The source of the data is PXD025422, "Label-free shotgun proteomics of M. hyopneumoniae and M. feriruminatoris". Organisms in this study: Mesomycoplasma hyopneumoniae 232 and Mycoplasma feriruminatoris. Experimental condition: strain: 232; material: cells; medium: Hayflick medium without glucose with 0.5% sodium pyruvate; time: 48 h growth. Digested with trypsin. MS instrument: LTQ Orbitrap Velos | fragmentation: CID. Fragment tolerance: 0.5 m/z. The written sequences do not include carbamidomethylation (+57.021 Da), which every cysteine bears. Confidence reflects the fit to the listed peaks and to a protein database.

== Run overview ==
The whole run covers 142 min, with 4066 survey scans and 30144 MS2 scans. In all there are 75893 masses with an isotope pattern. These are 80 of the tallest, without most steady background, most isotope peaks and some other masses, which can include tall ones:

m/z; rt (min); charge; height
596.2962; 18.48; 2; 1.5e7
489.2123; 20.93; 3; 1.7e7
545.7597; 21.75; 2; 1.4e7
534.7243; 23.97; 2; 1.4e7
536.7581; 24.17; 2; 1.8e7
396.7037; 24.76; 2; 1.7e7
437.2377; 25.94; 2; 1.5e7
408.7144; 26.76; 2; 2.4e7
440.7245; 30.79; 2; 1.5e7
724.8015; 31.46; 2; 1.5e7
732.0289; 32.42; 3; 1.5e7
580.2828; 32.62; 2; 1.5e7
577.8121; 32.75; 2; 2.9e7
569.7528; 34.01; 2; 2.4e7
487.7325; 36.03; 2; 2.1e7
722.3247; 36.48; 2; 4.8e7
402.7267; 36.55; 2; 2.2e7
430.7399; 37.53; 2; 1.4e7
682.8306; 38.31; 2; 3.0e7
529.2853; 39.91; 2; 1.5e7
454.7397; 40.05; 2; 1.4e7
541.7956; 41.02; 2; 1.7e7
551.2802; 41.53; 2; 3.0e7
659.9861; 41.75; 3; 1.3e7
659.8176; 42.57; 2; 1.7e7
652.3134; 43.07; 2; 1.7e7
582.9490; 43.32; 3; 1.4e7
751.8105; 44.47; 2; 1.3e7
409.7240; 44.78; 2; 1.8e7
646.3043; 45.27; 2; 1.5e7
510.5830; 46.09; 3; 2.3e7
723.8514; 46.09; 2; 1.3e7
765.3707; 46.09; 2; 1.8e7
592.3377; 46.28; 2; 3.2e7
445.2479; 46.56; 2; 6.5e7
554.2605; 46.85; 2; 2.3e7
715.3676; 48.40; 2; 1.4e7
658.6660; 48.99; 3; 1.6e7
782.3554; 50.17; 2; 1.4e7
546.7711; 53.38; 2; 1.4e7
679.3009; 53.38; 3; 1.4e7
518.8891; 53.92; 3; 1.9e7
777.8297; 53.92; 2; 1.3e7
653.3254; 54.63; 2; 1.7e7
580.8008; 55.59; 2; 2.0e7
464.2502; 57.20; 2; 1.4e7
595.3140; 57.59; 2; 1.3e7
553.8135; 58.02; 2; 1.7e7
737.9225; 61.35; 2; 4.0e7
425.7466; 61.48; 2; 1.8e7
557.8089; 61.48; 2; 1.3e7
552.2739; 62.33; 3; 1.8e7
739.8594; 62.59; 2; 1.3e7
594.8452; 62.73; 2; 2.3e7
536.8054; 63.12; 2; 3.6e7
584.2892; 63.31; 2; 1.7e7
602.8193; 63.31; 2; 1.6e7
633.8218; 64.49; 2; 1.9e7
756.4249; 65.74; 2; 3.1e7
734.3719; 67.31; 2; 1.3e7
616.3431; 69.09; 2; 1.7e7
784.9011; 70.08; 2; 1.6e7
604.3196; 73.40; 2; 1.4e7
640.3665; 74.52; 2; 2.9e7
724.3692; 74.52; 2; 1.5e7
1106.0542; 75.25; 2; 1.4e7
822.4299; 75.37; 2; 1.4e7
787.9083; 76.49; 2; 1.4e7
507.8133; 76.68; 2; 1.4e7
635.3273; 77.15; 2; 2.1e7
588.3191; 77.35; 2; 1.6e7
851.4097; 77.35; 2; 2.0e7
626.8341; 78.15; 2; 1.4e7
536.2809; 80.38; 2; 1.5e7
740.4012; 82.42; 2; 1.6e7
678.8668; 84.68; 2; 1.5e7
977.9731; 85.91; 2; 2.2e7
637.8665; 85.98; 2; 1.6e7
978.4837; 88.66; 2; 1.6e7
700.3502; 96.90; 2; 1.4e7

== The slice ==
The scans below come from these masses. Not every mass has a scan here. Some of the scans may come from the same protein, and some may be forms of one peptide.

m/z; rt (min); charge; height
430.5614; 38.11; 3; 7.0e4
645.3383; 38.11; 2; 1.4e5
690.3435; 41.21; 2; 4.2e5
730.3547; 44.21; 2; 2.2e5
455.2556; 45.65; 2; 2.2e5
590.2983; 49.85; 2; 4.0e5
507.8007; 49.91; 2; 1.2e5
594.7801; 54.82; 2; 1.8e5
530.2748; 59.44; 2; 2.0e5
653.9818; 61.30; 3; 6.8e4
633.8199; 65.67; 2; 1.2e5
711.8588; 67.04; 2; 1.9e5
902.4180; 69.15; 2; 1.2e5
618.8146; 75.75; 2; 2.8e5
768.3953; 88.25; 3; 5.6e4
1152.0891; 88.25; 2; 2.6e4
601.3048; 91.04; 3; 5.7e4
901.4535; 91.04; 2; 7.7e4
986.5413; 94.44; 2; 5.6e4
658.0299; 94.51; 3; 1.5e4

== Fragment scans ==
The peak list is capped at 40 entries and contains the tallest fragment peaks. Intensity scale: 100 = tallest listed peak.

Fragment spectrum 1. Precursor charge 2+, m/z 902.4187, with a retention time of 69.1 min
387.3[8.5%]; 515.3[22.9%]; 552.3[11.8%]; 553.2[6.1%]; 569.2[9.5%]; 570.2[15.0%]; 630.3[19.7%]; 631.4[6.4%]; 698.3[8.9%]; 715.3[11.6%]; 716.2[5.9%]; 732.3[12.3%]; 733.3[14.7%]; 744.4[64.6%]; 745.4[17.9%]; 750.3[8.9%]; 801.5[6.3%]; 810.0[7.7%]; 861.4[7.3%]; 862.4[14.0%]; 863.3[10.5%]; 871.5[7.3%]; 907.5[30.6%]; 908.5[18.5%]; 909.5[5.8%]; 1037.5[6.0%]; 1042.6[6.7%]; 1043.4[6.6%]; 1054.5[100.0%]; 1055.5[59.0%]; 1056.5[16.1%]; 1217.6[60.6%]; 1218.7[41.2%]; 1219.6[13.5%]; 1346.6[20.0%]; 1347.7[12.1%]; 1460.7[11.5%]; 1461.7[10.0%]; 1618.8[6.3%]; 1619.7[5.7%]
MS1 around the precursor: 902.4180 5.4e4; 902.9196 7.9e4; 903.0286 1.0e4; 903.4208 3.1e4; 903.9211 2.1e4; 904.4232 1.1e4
Leading candidate: GQGTNEYFYNDQLVR
Match confidence: firm
Annotated peaks: y3 = 387.3 | y4 = 515.3 | y5 = 630.3 | y6 = 744.4 | y7 = 907.5 | y8 = 1054.5 | y9 = 1217.6 | y10 = 1346.6 | y11 = 1460.7 | y13 = 1618.8 | y13(2+) = 810.0 | b7 = 750.3 | y8-NH3 = 1037.5 | b6-H2O = 569.2 | b6-NH3 = 570.2 | b7-H2O = 732.3 | b7-NH3 = 733.3 | b9-H2O = 1042.6 | y5 13C = 631.4 | y6 13C = 745.4 | y7 13C = 908.5 | y8 13C = 1055.5 | y9 13C = 1218.7 | y10 13C = 1347.7 | y11 13C = 1461.7 | y13 13C = 1619.7

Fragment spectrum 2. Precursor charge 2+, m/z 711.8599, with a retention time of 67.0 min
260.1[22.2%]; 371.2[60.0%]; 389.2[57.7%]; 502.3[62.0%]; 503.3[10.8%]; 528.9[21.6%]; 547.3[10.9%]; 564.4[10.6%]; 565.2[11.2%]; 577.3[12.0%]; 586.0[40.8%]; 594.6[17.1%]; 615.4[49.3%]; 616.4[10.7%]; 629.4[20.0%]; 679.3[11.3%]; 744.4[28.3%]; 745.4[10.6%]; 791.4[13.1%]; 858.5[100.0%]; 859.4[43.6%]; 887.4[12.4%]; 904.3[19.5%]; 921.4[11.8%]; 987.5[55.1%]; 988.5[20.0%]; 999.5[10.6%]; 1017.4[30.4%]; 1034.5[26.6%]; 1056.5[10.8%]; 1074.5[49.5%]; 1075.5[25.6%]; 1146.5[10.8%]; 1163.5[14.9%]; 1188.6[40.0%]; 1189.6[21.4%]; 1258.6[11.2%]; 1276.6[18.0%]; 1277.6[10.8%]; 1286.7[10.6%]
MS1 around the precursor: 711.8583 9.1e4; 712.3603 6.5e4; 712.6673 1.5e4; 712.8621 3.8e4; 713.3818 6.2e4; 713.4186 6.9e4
Leading candidate: FSNSENELIEIK
Match confidence: firm
Annotated peaks: y2 = 260.1 | y3 = 389.2 | y4 = 502.3 | y5 = 615.4 | y6 = 744.4 | y7 = 858.5 | y8 = 987.5 | y9 = 1074.5 | y10 = 1188.6 | b5 = 565.2 | b6 = 679.3 | b8 = 921.4 | b9 = 1034.5 | b10 = 1163.5 | b11 = 1276.6 | y3-H2O = 371.2 | y9-H2O = 1056.5 | y9-H2O(2+) = 528.9 | y11-H2O(2+) = 629.4 | b5-H2O = 547.3 | b8-NH3 = 904.3 | b9-NH3 = 1017.4 | b10-NH3 = 1146.5 | b11-H2O or y11-NH3 = 1258.6 | y4 13C = 503.3 | y5 13C = 616.4 | y6 13C = 745.4 | y7 13C = 859.4 | y8 13C = 988.5 | y9 13C = 1075.5 | y10 13C = 1189.6 | b11 13C = 1277.6

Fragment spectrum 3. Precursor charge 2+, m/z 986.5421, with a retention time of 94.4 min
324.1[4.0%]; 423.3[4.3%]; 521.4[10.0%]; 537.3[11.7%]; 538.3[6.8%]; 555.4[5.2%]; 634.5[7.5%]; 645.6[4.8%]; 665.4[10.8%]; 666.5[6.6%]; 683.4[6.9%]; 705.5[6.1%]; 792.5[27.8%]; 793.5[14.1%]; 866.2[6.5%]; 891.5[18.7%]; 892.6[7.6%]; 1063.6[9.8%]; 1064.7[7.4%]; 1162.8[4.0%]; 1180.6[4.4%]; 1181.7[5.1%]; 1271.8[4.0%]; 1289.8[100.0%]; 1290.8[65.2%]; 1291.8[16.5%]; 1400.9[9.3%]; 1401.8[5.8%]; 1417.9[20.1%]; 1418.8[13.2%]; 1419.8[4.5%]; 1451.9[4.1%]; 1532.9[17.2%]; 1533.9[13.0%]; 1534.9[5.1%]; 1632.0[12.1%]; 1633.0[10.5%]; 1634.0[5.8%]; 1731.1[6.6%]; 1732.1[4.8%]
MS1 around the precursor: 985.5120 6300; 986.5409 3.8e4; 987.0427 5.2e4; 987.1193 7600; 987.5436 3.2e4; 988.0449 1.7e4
Leading candidate: QIVVDQPETAVSAINFLK
Match confidence: firm
Annotated peaks: y4 = 521.4 | y5 = 634.5 | y6 = 705.5 | y7 = 792.5 | y12 = 1289.8 | y12(2+) = 645.6 | y13 = 1417.9 | y14 = 1532.9 | y15 = 1632.0 | y16 = 1731.1 | y16(2+) = 866.2 | b5 = 555.4 | b6 = 683.4 | b11 = 1180.6 | b14 = 1451.9 | y12-H2O = 1271.8 | y13-NH3 = 1400.9 | b3-NH3 = 324.1 | b4-NH3 = 423.3 | b5-H2O = 537.3 | b6-H2O = 665.4 | b11-H2O = 1162.8 | b8-H2O or y8 = 891.5 | y10 or b10-H2O = 1063.6 | y7 13C = 793.5 | y12 13C = 1290.8 | y13-NH3 13C = 1401.8 | y13 13C = 1418.8 | y14 13C = 1533.9 | y15 13C = 1633.0 | y16 13C = 1732.1

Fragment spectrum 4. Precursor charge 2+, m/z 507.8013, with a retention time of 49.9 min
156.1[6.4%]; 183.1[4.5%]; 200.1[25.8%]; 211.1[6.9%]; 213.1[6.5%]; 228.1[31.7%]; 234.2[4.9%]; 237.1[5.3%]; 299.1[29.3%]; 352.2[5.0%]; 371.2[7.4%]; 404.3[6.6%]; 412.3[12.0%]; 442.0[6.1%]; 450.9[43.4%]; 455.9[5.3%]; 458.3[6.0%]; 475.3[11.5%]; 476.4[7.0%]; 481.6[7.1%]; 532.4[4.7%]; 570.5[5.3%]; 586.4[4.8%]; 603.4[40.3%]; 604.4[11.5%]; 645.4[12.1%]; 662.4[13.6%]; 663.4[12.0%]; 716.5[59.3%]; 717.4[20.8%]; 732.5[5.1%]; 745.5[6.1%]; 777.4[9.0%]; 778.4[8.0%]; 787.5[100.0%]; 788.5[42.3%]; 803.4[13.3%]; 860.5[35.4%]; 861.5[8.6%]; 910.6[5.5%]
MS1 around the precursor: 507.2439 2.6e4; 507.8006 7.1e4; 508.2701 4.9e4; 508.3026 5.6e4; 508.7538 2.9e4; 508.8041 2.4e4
Leading candidate: NLAIQAGISK
Match confidence: firm
Annotated peaks: y2 = 234.2 | y4 = 404.3 | y5 = 475.3 | y6 = 603.4 | y7 = 716.5 | y8 = 787.5 | y9(2+) = 450.9 | b2 = 228.1 | b3 = 299.1 | b4 = 412.3 | y5-NH3 = 458.3 | y6-NH3 = 586.4 | b2-NH3 = 211.1 | a2 = 200.1 | y6 13C = 604.4 | y7 13C = 717.4 | y8 13C = 788.5

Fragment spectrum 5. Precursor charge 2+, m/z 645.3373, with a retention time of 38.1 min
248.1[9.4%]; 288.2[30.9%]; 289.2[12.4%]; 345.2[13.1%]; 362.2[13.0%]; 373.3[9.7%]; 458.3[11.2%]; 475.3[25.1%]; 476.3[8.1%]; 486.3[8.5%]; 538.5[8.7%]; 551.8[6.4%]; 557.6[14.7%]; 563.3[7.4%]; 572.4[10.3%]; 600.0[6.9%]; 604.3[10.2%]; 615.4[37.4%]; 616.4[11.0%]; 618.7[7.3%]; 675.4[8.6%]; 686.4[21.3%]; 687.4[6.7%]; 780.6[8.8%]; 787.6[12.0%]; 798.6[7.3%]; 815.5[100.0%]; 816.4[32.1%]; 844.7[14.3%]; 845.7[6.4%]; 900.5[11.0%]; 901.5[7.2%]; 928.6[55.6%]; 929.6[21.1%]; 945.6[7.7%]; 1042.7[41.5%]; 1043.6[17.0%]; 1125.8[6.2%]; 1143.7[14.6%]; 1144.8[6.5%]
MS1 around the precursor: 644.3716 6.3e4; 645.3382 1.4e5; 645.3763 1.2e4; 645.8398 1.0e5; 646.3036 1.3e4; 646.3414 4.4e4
Leading candidate: RSEIEAEINTK
Match confidence: firm
Annotated peaks: y2 = 248.1 | y3 = 362.2 | y4 = 475.3 | y5 = 604.3 | y6 = 675.4 | b3 = 373.3 | b4 = 486.3 | b5 = 615.4 | b6 = 686.4 | b7 = 815.5 | b8 = 928.6 | b9 = 1042.7 | b10 = 1143.7 | b10(2+) = 572.4 | b7-NH3 = 798.6 | b10-H2O = 1125.8 | b10-H2O(2+) = 563.3 | a3 or y3-NH3 = 345.2 | a4 or y4-NH3 = 458.3 | y8-NH3 or a8 = 900.5 | y4 13C = 476.3 | b5 13C = 616.4 | b6 13C = 687.4 | b7 13C = 816.4 | b8 13C = 929.6 | b9 13C = 1043.6 | b10 13C = 1144.8

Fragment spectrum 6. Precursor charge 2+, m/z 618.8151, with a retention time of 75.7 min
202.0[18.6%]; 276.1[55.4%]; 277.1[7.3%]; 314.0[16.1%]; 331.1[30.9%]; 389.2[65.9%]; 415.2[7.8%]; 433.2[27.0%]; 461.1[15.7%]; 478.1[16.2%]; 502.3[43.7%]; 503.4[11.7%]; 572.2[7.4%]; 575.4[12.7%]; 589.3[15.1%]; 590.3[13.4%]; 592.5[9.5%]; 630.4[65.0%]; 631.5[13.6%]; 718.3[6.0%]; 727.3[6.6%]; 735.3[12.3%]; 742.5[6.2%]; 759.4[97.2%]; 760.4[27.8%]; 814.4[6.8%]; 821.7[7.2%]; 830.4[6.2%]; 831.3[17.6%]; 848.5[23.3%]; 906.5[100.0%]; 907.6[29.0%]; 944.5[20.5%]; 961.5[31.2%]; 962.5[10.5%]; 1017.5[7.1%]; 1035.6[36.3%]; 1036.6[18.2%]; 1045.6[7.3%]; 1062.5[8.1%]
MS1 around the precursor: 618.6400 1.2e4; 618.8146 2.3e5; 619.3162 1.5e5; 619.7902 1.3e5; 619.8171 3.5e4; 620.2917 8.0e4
Leading candidate: SNEFEQLITR
Match confidence: firm
Annotated peaks: y2 = 276.1 | y3 = 389.2 | y4 = 502.3 | y5 = 630.4 | y6 = 759.4 | y7 = 906.5 | y8 = 1035.6 | y9(2+) = 575.4 | b2 = 202.0 | b3 = 331.1 | b4 = 478.1 | b6 = 735.3 | b7 = 848.5 | b8 = 961.5 | b9 = 1062.5 | y6-NH3 = 742.5 | y8-H2O = 1017.5 | b3-NH3 = 314.0 | b4-NH3 = 461.1 | b6-NH3 = 718.3 | b7-H2O = 830.4 | b7-NH3 = 831.3 | b9-NH3 = 1045.6 | y4 13C = 503.4 | y5 13C = 631.5 | y6 13C = 760.4 | y7 13C = 907.6 | b8 13C = 962.5 | y8 13C = 1036.6

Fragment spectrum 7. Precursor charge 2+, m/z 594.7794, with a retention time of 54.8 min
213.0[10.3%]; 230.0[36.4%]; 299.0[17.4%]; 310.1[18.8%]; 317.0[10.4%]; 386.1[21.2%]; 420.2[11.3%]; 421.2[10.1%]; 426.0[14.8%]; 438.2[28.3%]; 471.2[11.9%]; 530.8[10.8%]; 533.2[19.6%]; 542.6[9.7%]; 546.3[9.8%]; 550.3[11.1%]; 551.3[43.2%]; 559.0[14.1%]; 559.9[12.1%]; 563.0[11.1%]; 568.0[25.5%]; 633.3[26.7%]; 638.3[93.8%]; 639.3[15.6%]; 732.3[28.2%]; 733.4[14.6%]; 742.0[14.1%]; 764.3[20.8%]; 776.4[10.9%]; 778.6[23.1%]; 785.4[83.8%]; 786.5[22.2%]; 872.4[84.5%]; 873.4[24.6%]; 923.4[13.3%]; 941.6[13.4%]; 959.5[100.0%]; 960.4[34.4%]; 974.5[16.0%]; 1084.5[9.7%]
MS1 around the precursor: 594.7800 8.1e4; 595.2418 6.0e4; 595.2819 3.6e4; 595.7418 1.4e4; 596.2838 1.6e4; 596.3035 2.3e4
Leading candidate: NDSSFSIQYK
Match confidence: firm
Annotated peaks: y2 = 310.1 | y3 = 438.2 | y4 = 551.3 | y5 = 638.3 | y6 = 785.4 | y7 = 872.4 | y8 = 959.5 | b2 = 230.0 | b3 = 317.0 | y3-H2O = 420.2 | b2-NH3 = 213.0 | b3-H2O = 299.0 | b4-H2O = 386.1 | b5-H2O = 533.2 | y5 13C = 639.3 | y6 13C = 786.5 | y7 13C = 873.4 | y8 13C = 960.4

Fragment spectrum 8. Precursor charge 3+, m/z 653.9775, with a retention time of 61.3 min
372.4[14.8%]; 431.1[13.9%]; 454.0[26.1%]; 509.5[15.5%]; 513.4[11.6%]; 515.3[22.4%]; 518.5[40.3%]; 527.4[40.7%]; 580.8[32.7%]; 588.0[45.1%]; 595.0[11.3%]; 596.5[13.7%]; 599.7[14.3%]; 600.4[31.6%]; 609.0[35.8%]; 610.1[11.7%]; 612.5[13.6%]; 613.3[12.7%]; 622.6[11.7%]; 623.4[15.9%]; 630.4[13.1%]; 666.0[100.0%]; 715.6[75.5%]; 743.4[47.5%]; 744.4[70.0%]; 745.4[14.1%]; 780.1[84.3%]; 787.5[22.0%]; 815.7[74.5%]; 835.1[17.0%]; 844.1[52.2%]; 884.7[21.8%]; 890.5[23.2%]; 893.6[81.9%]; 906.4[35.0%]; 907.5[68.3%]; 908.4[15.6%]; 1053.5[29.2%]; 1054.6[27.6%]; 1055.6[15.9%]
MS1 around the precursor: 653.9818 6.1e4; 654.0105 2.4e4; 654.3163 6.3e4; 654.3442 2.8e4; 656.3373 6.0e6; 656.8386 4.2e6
Compared with scan 1, the neutral mass is about 156.09 Da heavier. Recurring here: that scan's y4, y5, y6 and y7. Moved by the same mass: that scan's b7 to 906.4 (b8 here).
Leading candidate: RGQGTNEYFYNDQLVR
Match confidence: good
Annotated peaks: y4 = 515.3 | y5 = 630.4 | y6 = 744.4 | y7 = 907.5 | b7 = 743.4 | b7(2+) = 372.4 | b8 = 906.4 | b8(2+) = 454.0 | b9 = 1053.5 | b9(2+) = 527.4 | b10(2+) = 609.0 | b11(2+) = 666.0 | b13(2+) = 787.5 | b14(2+) = 844.1 | b15(2+) = 893.6 | y7-NH3 = 890.5 | b14-H2O(2+) = 835.1 | y6 13C = 745.4 | y7 13C = 908.4

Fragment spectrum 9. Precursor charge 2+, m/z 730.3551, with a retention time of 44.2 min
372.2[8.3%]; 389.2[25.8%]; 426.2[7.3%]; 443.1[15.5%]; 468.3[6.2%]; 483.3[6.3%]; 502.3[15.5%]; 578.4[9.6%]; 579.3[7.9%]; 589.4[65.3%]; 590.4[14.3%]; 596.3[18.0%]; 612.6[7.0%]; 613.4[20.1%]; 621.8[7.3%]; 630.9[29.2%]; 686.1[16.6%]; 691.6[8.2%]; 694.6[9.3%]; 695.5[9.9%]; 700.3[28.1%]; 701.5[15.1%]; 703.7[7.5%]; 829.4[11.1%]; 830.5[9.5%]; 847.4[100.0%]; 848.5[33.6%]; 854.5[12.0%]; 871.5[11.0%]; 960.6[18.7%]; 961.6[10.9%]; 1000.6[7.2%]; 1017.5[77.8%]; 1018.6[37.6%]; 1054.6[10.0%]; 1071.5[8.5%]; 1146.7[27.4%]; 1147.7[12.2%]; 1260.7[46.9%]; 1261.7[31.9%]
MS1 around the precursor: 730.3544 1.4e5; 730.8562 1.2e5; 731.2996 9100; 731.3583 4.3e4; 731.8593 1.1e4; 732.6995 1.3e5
Leading candidate: AQNEGLEESLNQK
Match confidence: firm
Annotated peaks: y3 = 389.2 | y4 = 502.3 | y5 = 589.4 | y7 = 847.4 | y8 = 960.6 | y9 = 1017.5 | y10 = 1146.7 | y11 = 1260.7 | y11(2+) = 630.9 | b4 = 443.1 | b6 = 613.4 | b8 = 871.5 | b10 = 1071.5 | y3-NH3 = 372.2 | y6-H2O = 700.3 | y7-H2O = 829.4 | y9-NH3 = 1000.6 | y11-H2O(2+) = 621.8 | b4-NH3 = 426.2 | b5-NH3 = 483.3 | b6-NH3 = 596.3 | b8-NH3 = 854.5 | b10-NH3 = 1054.6 | y5 13C = 590.4 | y6-H2O 13C = 701.5 | y7 13C = 848.5 | y8 13C = 961.6 | y9 13C = 1018.6 | y10 13C = 1147.7 | y11 13C = 1261.7

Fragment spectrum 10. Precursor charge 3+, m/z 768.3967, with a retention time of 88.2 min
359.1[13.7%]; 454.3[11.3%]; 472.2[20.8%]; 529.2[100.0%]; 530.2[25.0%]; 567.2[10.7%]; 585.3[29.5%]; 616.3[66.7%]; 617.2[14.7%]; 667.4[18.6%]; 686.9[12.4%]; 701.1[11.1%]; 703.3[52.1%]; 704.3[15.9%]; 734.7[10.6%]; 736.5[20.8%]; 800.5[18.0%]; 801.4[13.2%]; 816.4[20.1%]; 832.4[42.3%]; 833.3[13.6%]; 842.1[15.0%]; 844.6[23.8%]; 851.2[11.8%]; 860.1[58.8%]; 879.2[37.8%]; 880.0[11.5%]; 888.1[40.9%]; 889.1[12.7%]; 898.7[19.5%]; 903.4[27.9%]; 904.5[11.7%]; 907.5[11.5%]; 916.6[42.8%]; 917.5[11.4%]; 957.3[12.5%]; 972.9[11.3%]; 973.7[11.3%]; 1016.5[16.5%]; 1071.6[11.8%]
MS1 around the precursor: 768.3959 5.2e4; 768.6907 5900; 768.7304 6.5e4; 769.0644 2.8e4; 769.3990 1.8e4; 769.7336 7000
Leading candidate: SSLAIISQGTISEIAESSPEQR
Match confidence: firm
Annotated peaks: y4 = 529.2 | y5 = 616.3 | y6 = 703.3 | y7 = 832.4 | y8 = 903.4 | y9 = 1016.5 | y15(2+) = 816.4 | y16(2+) = 860.1 | y17(2+) = 916.6 | y18(2+) = 972.9 | b4 = 359.1 | b5 = 472.2 | b6 = 585.3 | b8 = 800.5 | b11 = 1071.6 | b14(2+) = 701.1 | b15(2+) = 736.5 | b17(2+) = 844.6 | b18(2+) = 888.1 | b5-H2O = 454.3 | b6-H2O = 567.2 | b18-H2O(2+) = 879.2 | y4 13C = 530.2 | y5 13C = 617.2 | y6 13C = 704.3 | y7 13C = 833.3 | y8 13C = 904.5

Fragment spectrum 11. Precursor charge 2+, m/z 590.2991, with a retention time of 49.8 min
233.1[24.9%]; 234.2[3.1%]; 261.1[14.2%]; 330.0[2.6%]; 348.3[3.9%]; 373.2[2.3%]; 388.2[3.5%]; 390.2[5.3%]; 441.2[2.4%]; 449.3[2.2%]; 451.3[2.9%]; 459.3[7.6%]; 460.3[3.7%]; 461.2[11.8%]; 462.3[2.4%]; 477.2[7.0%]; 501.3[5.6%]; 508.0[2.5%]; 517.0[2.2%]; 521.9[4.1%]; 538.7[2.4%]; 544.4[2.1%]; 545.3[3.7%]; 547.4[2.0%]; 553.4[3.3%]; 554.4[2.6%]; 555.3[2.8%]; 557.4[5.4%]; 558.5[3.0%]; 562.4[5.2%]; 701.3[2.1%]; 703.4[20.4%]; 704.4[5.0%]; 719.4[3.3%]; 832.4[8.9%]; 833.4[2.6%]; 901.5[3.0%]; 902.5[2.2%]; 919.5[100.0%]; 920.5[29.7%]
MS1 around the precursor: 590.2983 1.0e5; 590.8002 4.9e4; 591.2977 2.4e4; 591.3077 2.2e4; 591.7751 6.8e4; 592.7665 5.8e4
Leading candidate: FISEIEANEK
Match confidence: firm
Annotated peaks: y3 = 390.2 | y4 = 461.2 | y6 = 703.4 | y7 = 832.4 | y8 = 919.5 | b2 = 261.1 | b3 = 348.3 | b4 = 477.2 | b6 = 719.4 | y3-NH3 = 373.2 | y8-H2O = 901.5 | b4-H2O = 459.3 | b6-H2O = 701.3 | a2 = 233.1 | y4 13C = 462.3 | y6 13C = 704.4 | y7 13C = 833.4 | y8 13C = 920.5

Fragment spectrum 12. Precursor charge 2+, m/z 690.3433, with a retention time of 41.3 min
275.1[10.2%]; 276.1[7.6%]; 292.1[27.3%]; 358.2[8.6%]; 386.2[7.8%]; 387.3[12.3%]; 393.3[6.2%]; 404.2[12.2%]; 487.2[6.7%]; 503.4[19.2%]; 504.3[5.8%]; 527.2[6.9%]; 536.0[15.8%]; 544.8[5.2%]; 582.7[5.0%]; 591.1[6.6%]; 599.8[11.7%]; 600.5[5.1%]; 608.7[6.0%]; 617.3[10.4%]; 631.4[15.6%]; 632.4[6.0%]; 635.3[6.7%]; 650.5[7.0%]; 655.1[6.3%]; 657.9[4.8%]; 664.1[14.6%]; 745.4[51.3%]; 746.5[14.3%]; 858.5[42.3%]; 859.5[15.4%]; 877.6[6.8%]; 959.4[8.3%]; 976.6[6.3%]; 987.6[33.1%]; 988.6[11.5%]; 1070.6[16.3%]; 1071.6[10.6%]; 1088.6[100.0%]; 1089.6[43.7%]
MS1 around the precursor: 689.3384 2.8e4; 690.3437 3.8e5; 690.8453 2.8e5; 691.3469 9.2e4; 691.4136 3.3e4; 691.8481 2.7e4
Leading candidate: YQTELNQVQEK
Match confidence: firm
Annotated peaks: y3 = 404.2 | y4 = 503.4 | y5 = 631.4 | y6 = 745.4 | y7 = 858.5 | y8 = 987.6 | y9 = 1088.6 | y9(2+) = 544.8 | b2 = 292.1 | b3 = 393.3 | b5 = 635.3 | b7 = 877.6 | b8 = 976.6 | y3-H2O = 386.2 | y3-NH3 = 387.3 | y9-H2O = 1070.6 | y9-H2O(2+) = 536.0 | b2-NH3 = 275.1 | b5-H2O = 617.3 | b8-NH3 = 959.4 | y5 13C = 632.4 | y6 13C = 746.5 | y7 13C = 859.5 | y8 13C = 988.6 | y9 13C = 1089.6

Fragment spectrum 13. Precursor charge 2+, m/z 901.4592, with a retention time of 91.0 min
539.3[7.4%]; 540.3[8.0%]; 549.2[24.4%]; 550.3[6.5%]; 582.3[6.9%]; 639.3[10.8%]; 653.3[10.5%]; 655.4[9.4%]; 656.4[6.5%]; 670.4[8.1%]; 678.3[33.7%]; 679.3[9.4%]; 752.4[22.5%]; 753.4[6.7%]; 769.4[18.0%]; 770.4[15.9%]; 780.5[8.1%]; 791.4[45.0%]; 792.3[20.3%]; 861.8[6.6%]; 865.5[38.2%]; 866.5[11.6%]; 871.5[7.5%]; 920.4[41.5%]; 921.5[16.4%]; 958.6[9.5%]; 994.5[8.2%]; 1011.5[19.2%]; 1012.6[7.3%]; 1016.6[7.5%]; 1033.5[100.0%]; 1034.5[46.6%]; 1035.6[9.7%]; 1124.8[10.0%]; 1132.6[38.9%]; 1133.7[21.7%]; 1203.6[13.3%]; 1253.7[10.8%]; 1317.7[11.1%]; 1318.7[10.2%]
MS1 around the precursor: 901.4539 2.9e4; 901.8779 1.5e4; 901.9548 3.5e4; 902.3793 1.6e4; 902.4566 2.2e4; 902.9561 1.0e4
Leading candidate: IELENAVLELENQCK
Match confidence: good
Annotated peaks: y4 = 549.2 | y5 = 678.3 | y6 = 791.4 | y7 = 920.4 | y8 = 1033.5 | y9 = 1132.6 | y10 = 1203.6 | y11 = 1317.7 | y13(2+) = 780.5 | b6 = 670.4 | b7 = 769.4 | b9 = 1011.5 | b10 = 1124.8 | b11 = 1253.7 | y8-NH3 = 1016.6 | b5-NH3 = 582.3 | b6-NH3 = 653.3 | b7-NH3 = 752.4 | b8-NH3 = 865.5 | b9-NH3 = 994.5 | y4 13C = 550.3 | y5 13C = 679.3 | b7-NH3 13C = 753.4 | y6 13C = 792.3 | b8-NH3 13C = 866.5 | y7 13C = 921.5 | b9 13C = 1012.6 | y8 13C = 1034.5 | y9 13C = 1133.7 | y11 13C = 1318.7

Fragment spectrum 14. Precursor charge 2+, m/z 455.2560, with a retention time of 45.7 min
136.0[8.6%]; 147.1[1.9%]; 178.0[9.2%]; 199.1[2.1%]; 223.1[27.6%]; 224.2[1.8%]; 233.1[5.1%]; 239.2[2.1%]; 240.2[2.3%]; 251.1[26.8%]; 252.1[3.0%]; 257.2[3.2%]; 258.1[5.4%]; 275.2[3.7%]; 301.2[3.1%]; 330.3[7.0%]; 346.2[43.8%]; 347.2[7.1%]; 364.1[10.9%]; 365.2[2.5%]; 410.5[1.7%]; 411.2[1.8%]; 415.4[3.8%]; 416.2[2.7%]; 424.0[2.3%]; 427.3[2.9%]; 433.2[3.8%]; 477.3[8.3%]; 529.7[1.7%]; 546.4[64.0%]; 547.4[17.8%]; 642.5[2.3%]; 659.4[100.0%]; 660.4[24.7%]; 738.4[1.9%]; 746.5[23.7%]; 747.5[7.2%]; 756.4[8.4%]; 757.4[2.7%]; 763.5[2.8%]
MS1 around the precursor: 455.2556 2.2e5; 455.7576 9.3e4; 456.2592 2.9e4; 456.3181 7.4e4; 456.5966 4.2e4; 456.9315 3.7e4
Leading candidate: YSLISAQK
Match confidence: firm
Annotated peaks: y1 = 147.1 | y2 = 275.2 | y3 = 346.2 | y4 = 433.2 | y5 = 546.4 | y6 = 659.4 | y6(2+) = 330.3 | y7 = 746.5 | b2 = 251.1 | b3 = 364.1 | b4 = 477.3 | b7 = 763.5 | y2-H2O = 257.2 | y2-NH3 = 258.1 | y4-H2O = 415.4 | b2-H2O = 233.1 | a2 = 223.1 | b3 13C = 365.2 | y5 13C = 547.4 | y6 13C = 660.4 | y7 13C = 747.5

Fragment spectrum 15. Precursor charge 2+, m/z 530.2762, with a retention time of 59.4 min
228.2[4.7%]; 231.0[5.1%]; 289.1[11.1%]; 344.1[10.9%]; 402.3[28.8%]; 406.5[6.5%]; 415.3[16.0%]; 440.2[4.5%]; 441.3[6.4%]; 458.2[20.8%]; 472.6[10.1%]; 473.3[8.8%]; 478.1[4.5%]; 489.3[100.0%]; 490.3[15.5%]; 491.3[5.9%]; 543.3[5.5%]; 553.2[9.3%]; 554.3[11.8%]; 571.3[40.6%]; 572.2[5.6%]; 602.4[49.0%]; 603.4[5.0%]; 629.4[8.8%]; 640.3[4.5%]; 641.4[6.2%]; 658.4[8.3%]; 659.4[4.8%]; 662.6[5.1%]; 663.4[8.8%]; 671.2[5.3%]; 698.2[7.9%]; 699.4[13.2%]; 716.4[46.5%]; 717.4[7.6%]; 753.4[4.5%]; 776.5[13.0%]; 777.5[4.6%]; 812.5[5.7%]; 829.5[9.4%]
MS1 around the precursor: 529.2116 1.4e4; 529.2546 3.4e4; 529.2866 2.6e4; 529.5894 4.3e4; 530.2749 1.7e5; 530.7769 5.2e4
Leading candidate: DDLNLSLNR
Match confidence: firm
Annotated peaks: y2 = 289.1 | y3 = 402.3 | y4 = 489.3 | y5 = 602.4 | y6 = 716.4 | y7 = 829.5 | y7(2+) = 415.3 | b2 = 231.0 | b3 = 344.1 | b4 = 458.2 | b5 = 571.3 | b6 = 658.4 | y6-NH3 = 699.4 | y7-NH3 = 812.5 | b4-H2O = 440.2 | b4-NH3 = 441.3 | b5-H2O = 553.2 | b5-NH3 = 554.3 | b6-H2O = 640.3 | b6-NH3 = 641.4 | b7-H2O = 753.4 | a5 = 543.3 | y4 13C = 490.3 | b5 13C = 572.2 | y5 13C = 603.4 | y6 13C = 717.4

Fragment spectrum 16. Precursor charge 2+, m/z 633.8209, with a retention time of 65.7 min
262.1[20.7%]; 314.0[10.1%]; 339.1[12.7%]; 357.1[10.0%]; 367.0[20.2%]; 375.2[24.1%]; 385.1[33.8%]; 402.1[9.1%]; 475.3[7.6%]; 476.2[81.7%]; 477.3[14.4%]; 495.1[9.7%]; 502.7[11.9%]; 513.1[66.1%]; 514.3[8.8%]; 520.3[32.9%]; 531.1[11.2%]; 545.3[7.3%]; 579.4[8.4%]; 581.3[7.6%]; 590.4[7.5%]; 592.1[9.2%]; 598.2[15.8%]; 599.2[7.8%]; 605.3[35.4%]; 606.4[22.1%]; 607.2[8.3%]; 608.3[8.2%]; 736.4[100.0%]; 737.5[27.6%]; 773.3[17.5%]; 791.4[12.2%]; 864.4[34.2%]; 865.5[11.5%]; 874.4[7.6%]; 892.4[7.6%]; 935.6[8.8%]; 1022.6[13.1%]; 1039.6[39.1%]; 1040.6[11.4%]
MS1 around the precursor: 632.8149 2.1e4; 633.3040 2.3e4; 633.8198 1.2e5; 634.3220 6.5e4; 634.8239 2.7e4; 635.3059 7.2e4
Leading candidate: EDSAQIFTISR
Match confidence: firm
Annotated peaks: y2 = 262.1 | y3 = 375.2 | y4 = 476.2 | y6 = 736.4 | y7 = 864.4 | y8 = 935.6 | y9 = 1022.6 | b5 = 531.1 | b7 = 791.4 | b8 = 892.4 | y3-H2O = 357.1 | b3-H2O = 314.0 | b4-H2O = 385.1 | b5-H2O = 513.1 | b7-H2O = 773.3 | b8-H2O = 874.4 | y4 13C = 477.3 | b5-H2O 13C = 514.3 | y6 13C = 737.5 | y7 13C = 865.5

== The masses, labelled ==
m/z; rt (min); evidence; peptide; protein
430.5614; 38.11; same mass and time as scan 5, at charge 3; RSEIEAEINTK; p115
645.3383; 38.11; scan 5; RSEIEAEINTK; p115
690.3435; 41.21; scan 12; YQTELNQVQEK; p115
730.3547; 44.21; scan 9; AQNEGLEESLNQK; p115
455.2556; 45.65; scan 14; YSLISAQK; p115
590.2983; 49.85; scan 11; FISEIEANEK; p115
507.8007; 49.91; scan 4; NLAIQAGISK; p115
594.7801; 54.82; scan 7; NDSSFSIQYK; p115
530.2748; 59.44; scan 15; DDLNLSLNR; p115
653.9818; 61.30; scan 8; RGQGTNEYFYNDQLVR; p115
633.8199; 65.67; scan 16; EDSAQIFTISR; p115
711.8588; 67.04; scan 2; FSNSENELIEIK; p115
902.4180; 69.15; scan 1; GQGTNEYFYNDQLVR; p115
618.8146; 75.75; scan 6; SNEFEQLITR; p115
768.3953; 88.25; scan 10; SSLAIISQGTISEIAESSPEQR; p115
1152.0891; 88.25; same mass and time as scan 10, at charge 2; SSLAIISQGTISEIAESSPEQR; p115
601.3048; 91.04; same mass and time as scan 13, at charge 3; IELENAVLELENQCK; p115
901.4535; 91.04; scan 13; IELENAVLELENQCK; p115
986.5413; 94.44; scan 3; QIVVDQPETAVSAINFLK; p115
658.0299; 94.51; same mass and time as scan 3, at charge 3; QIVVDQPETAVSAINFLK; p115

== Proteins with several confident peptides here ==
- Scans 1, 2, 3, 4, 5, 6, 7, 8, 9, 10, 11, 12, 13, 14, 15 and 16: 16 peptides of Chromosome partition protein Smc (p115, Q5ZZM9, Mesomycoplasma hyopneumoniae). These scans cover residues 90-100, 104-119, 125-156, 236-246, 257-266, 275-285, 333-340, 447-464, 567-576, 598-607, 626-659 and 665-679 of its 979 residues.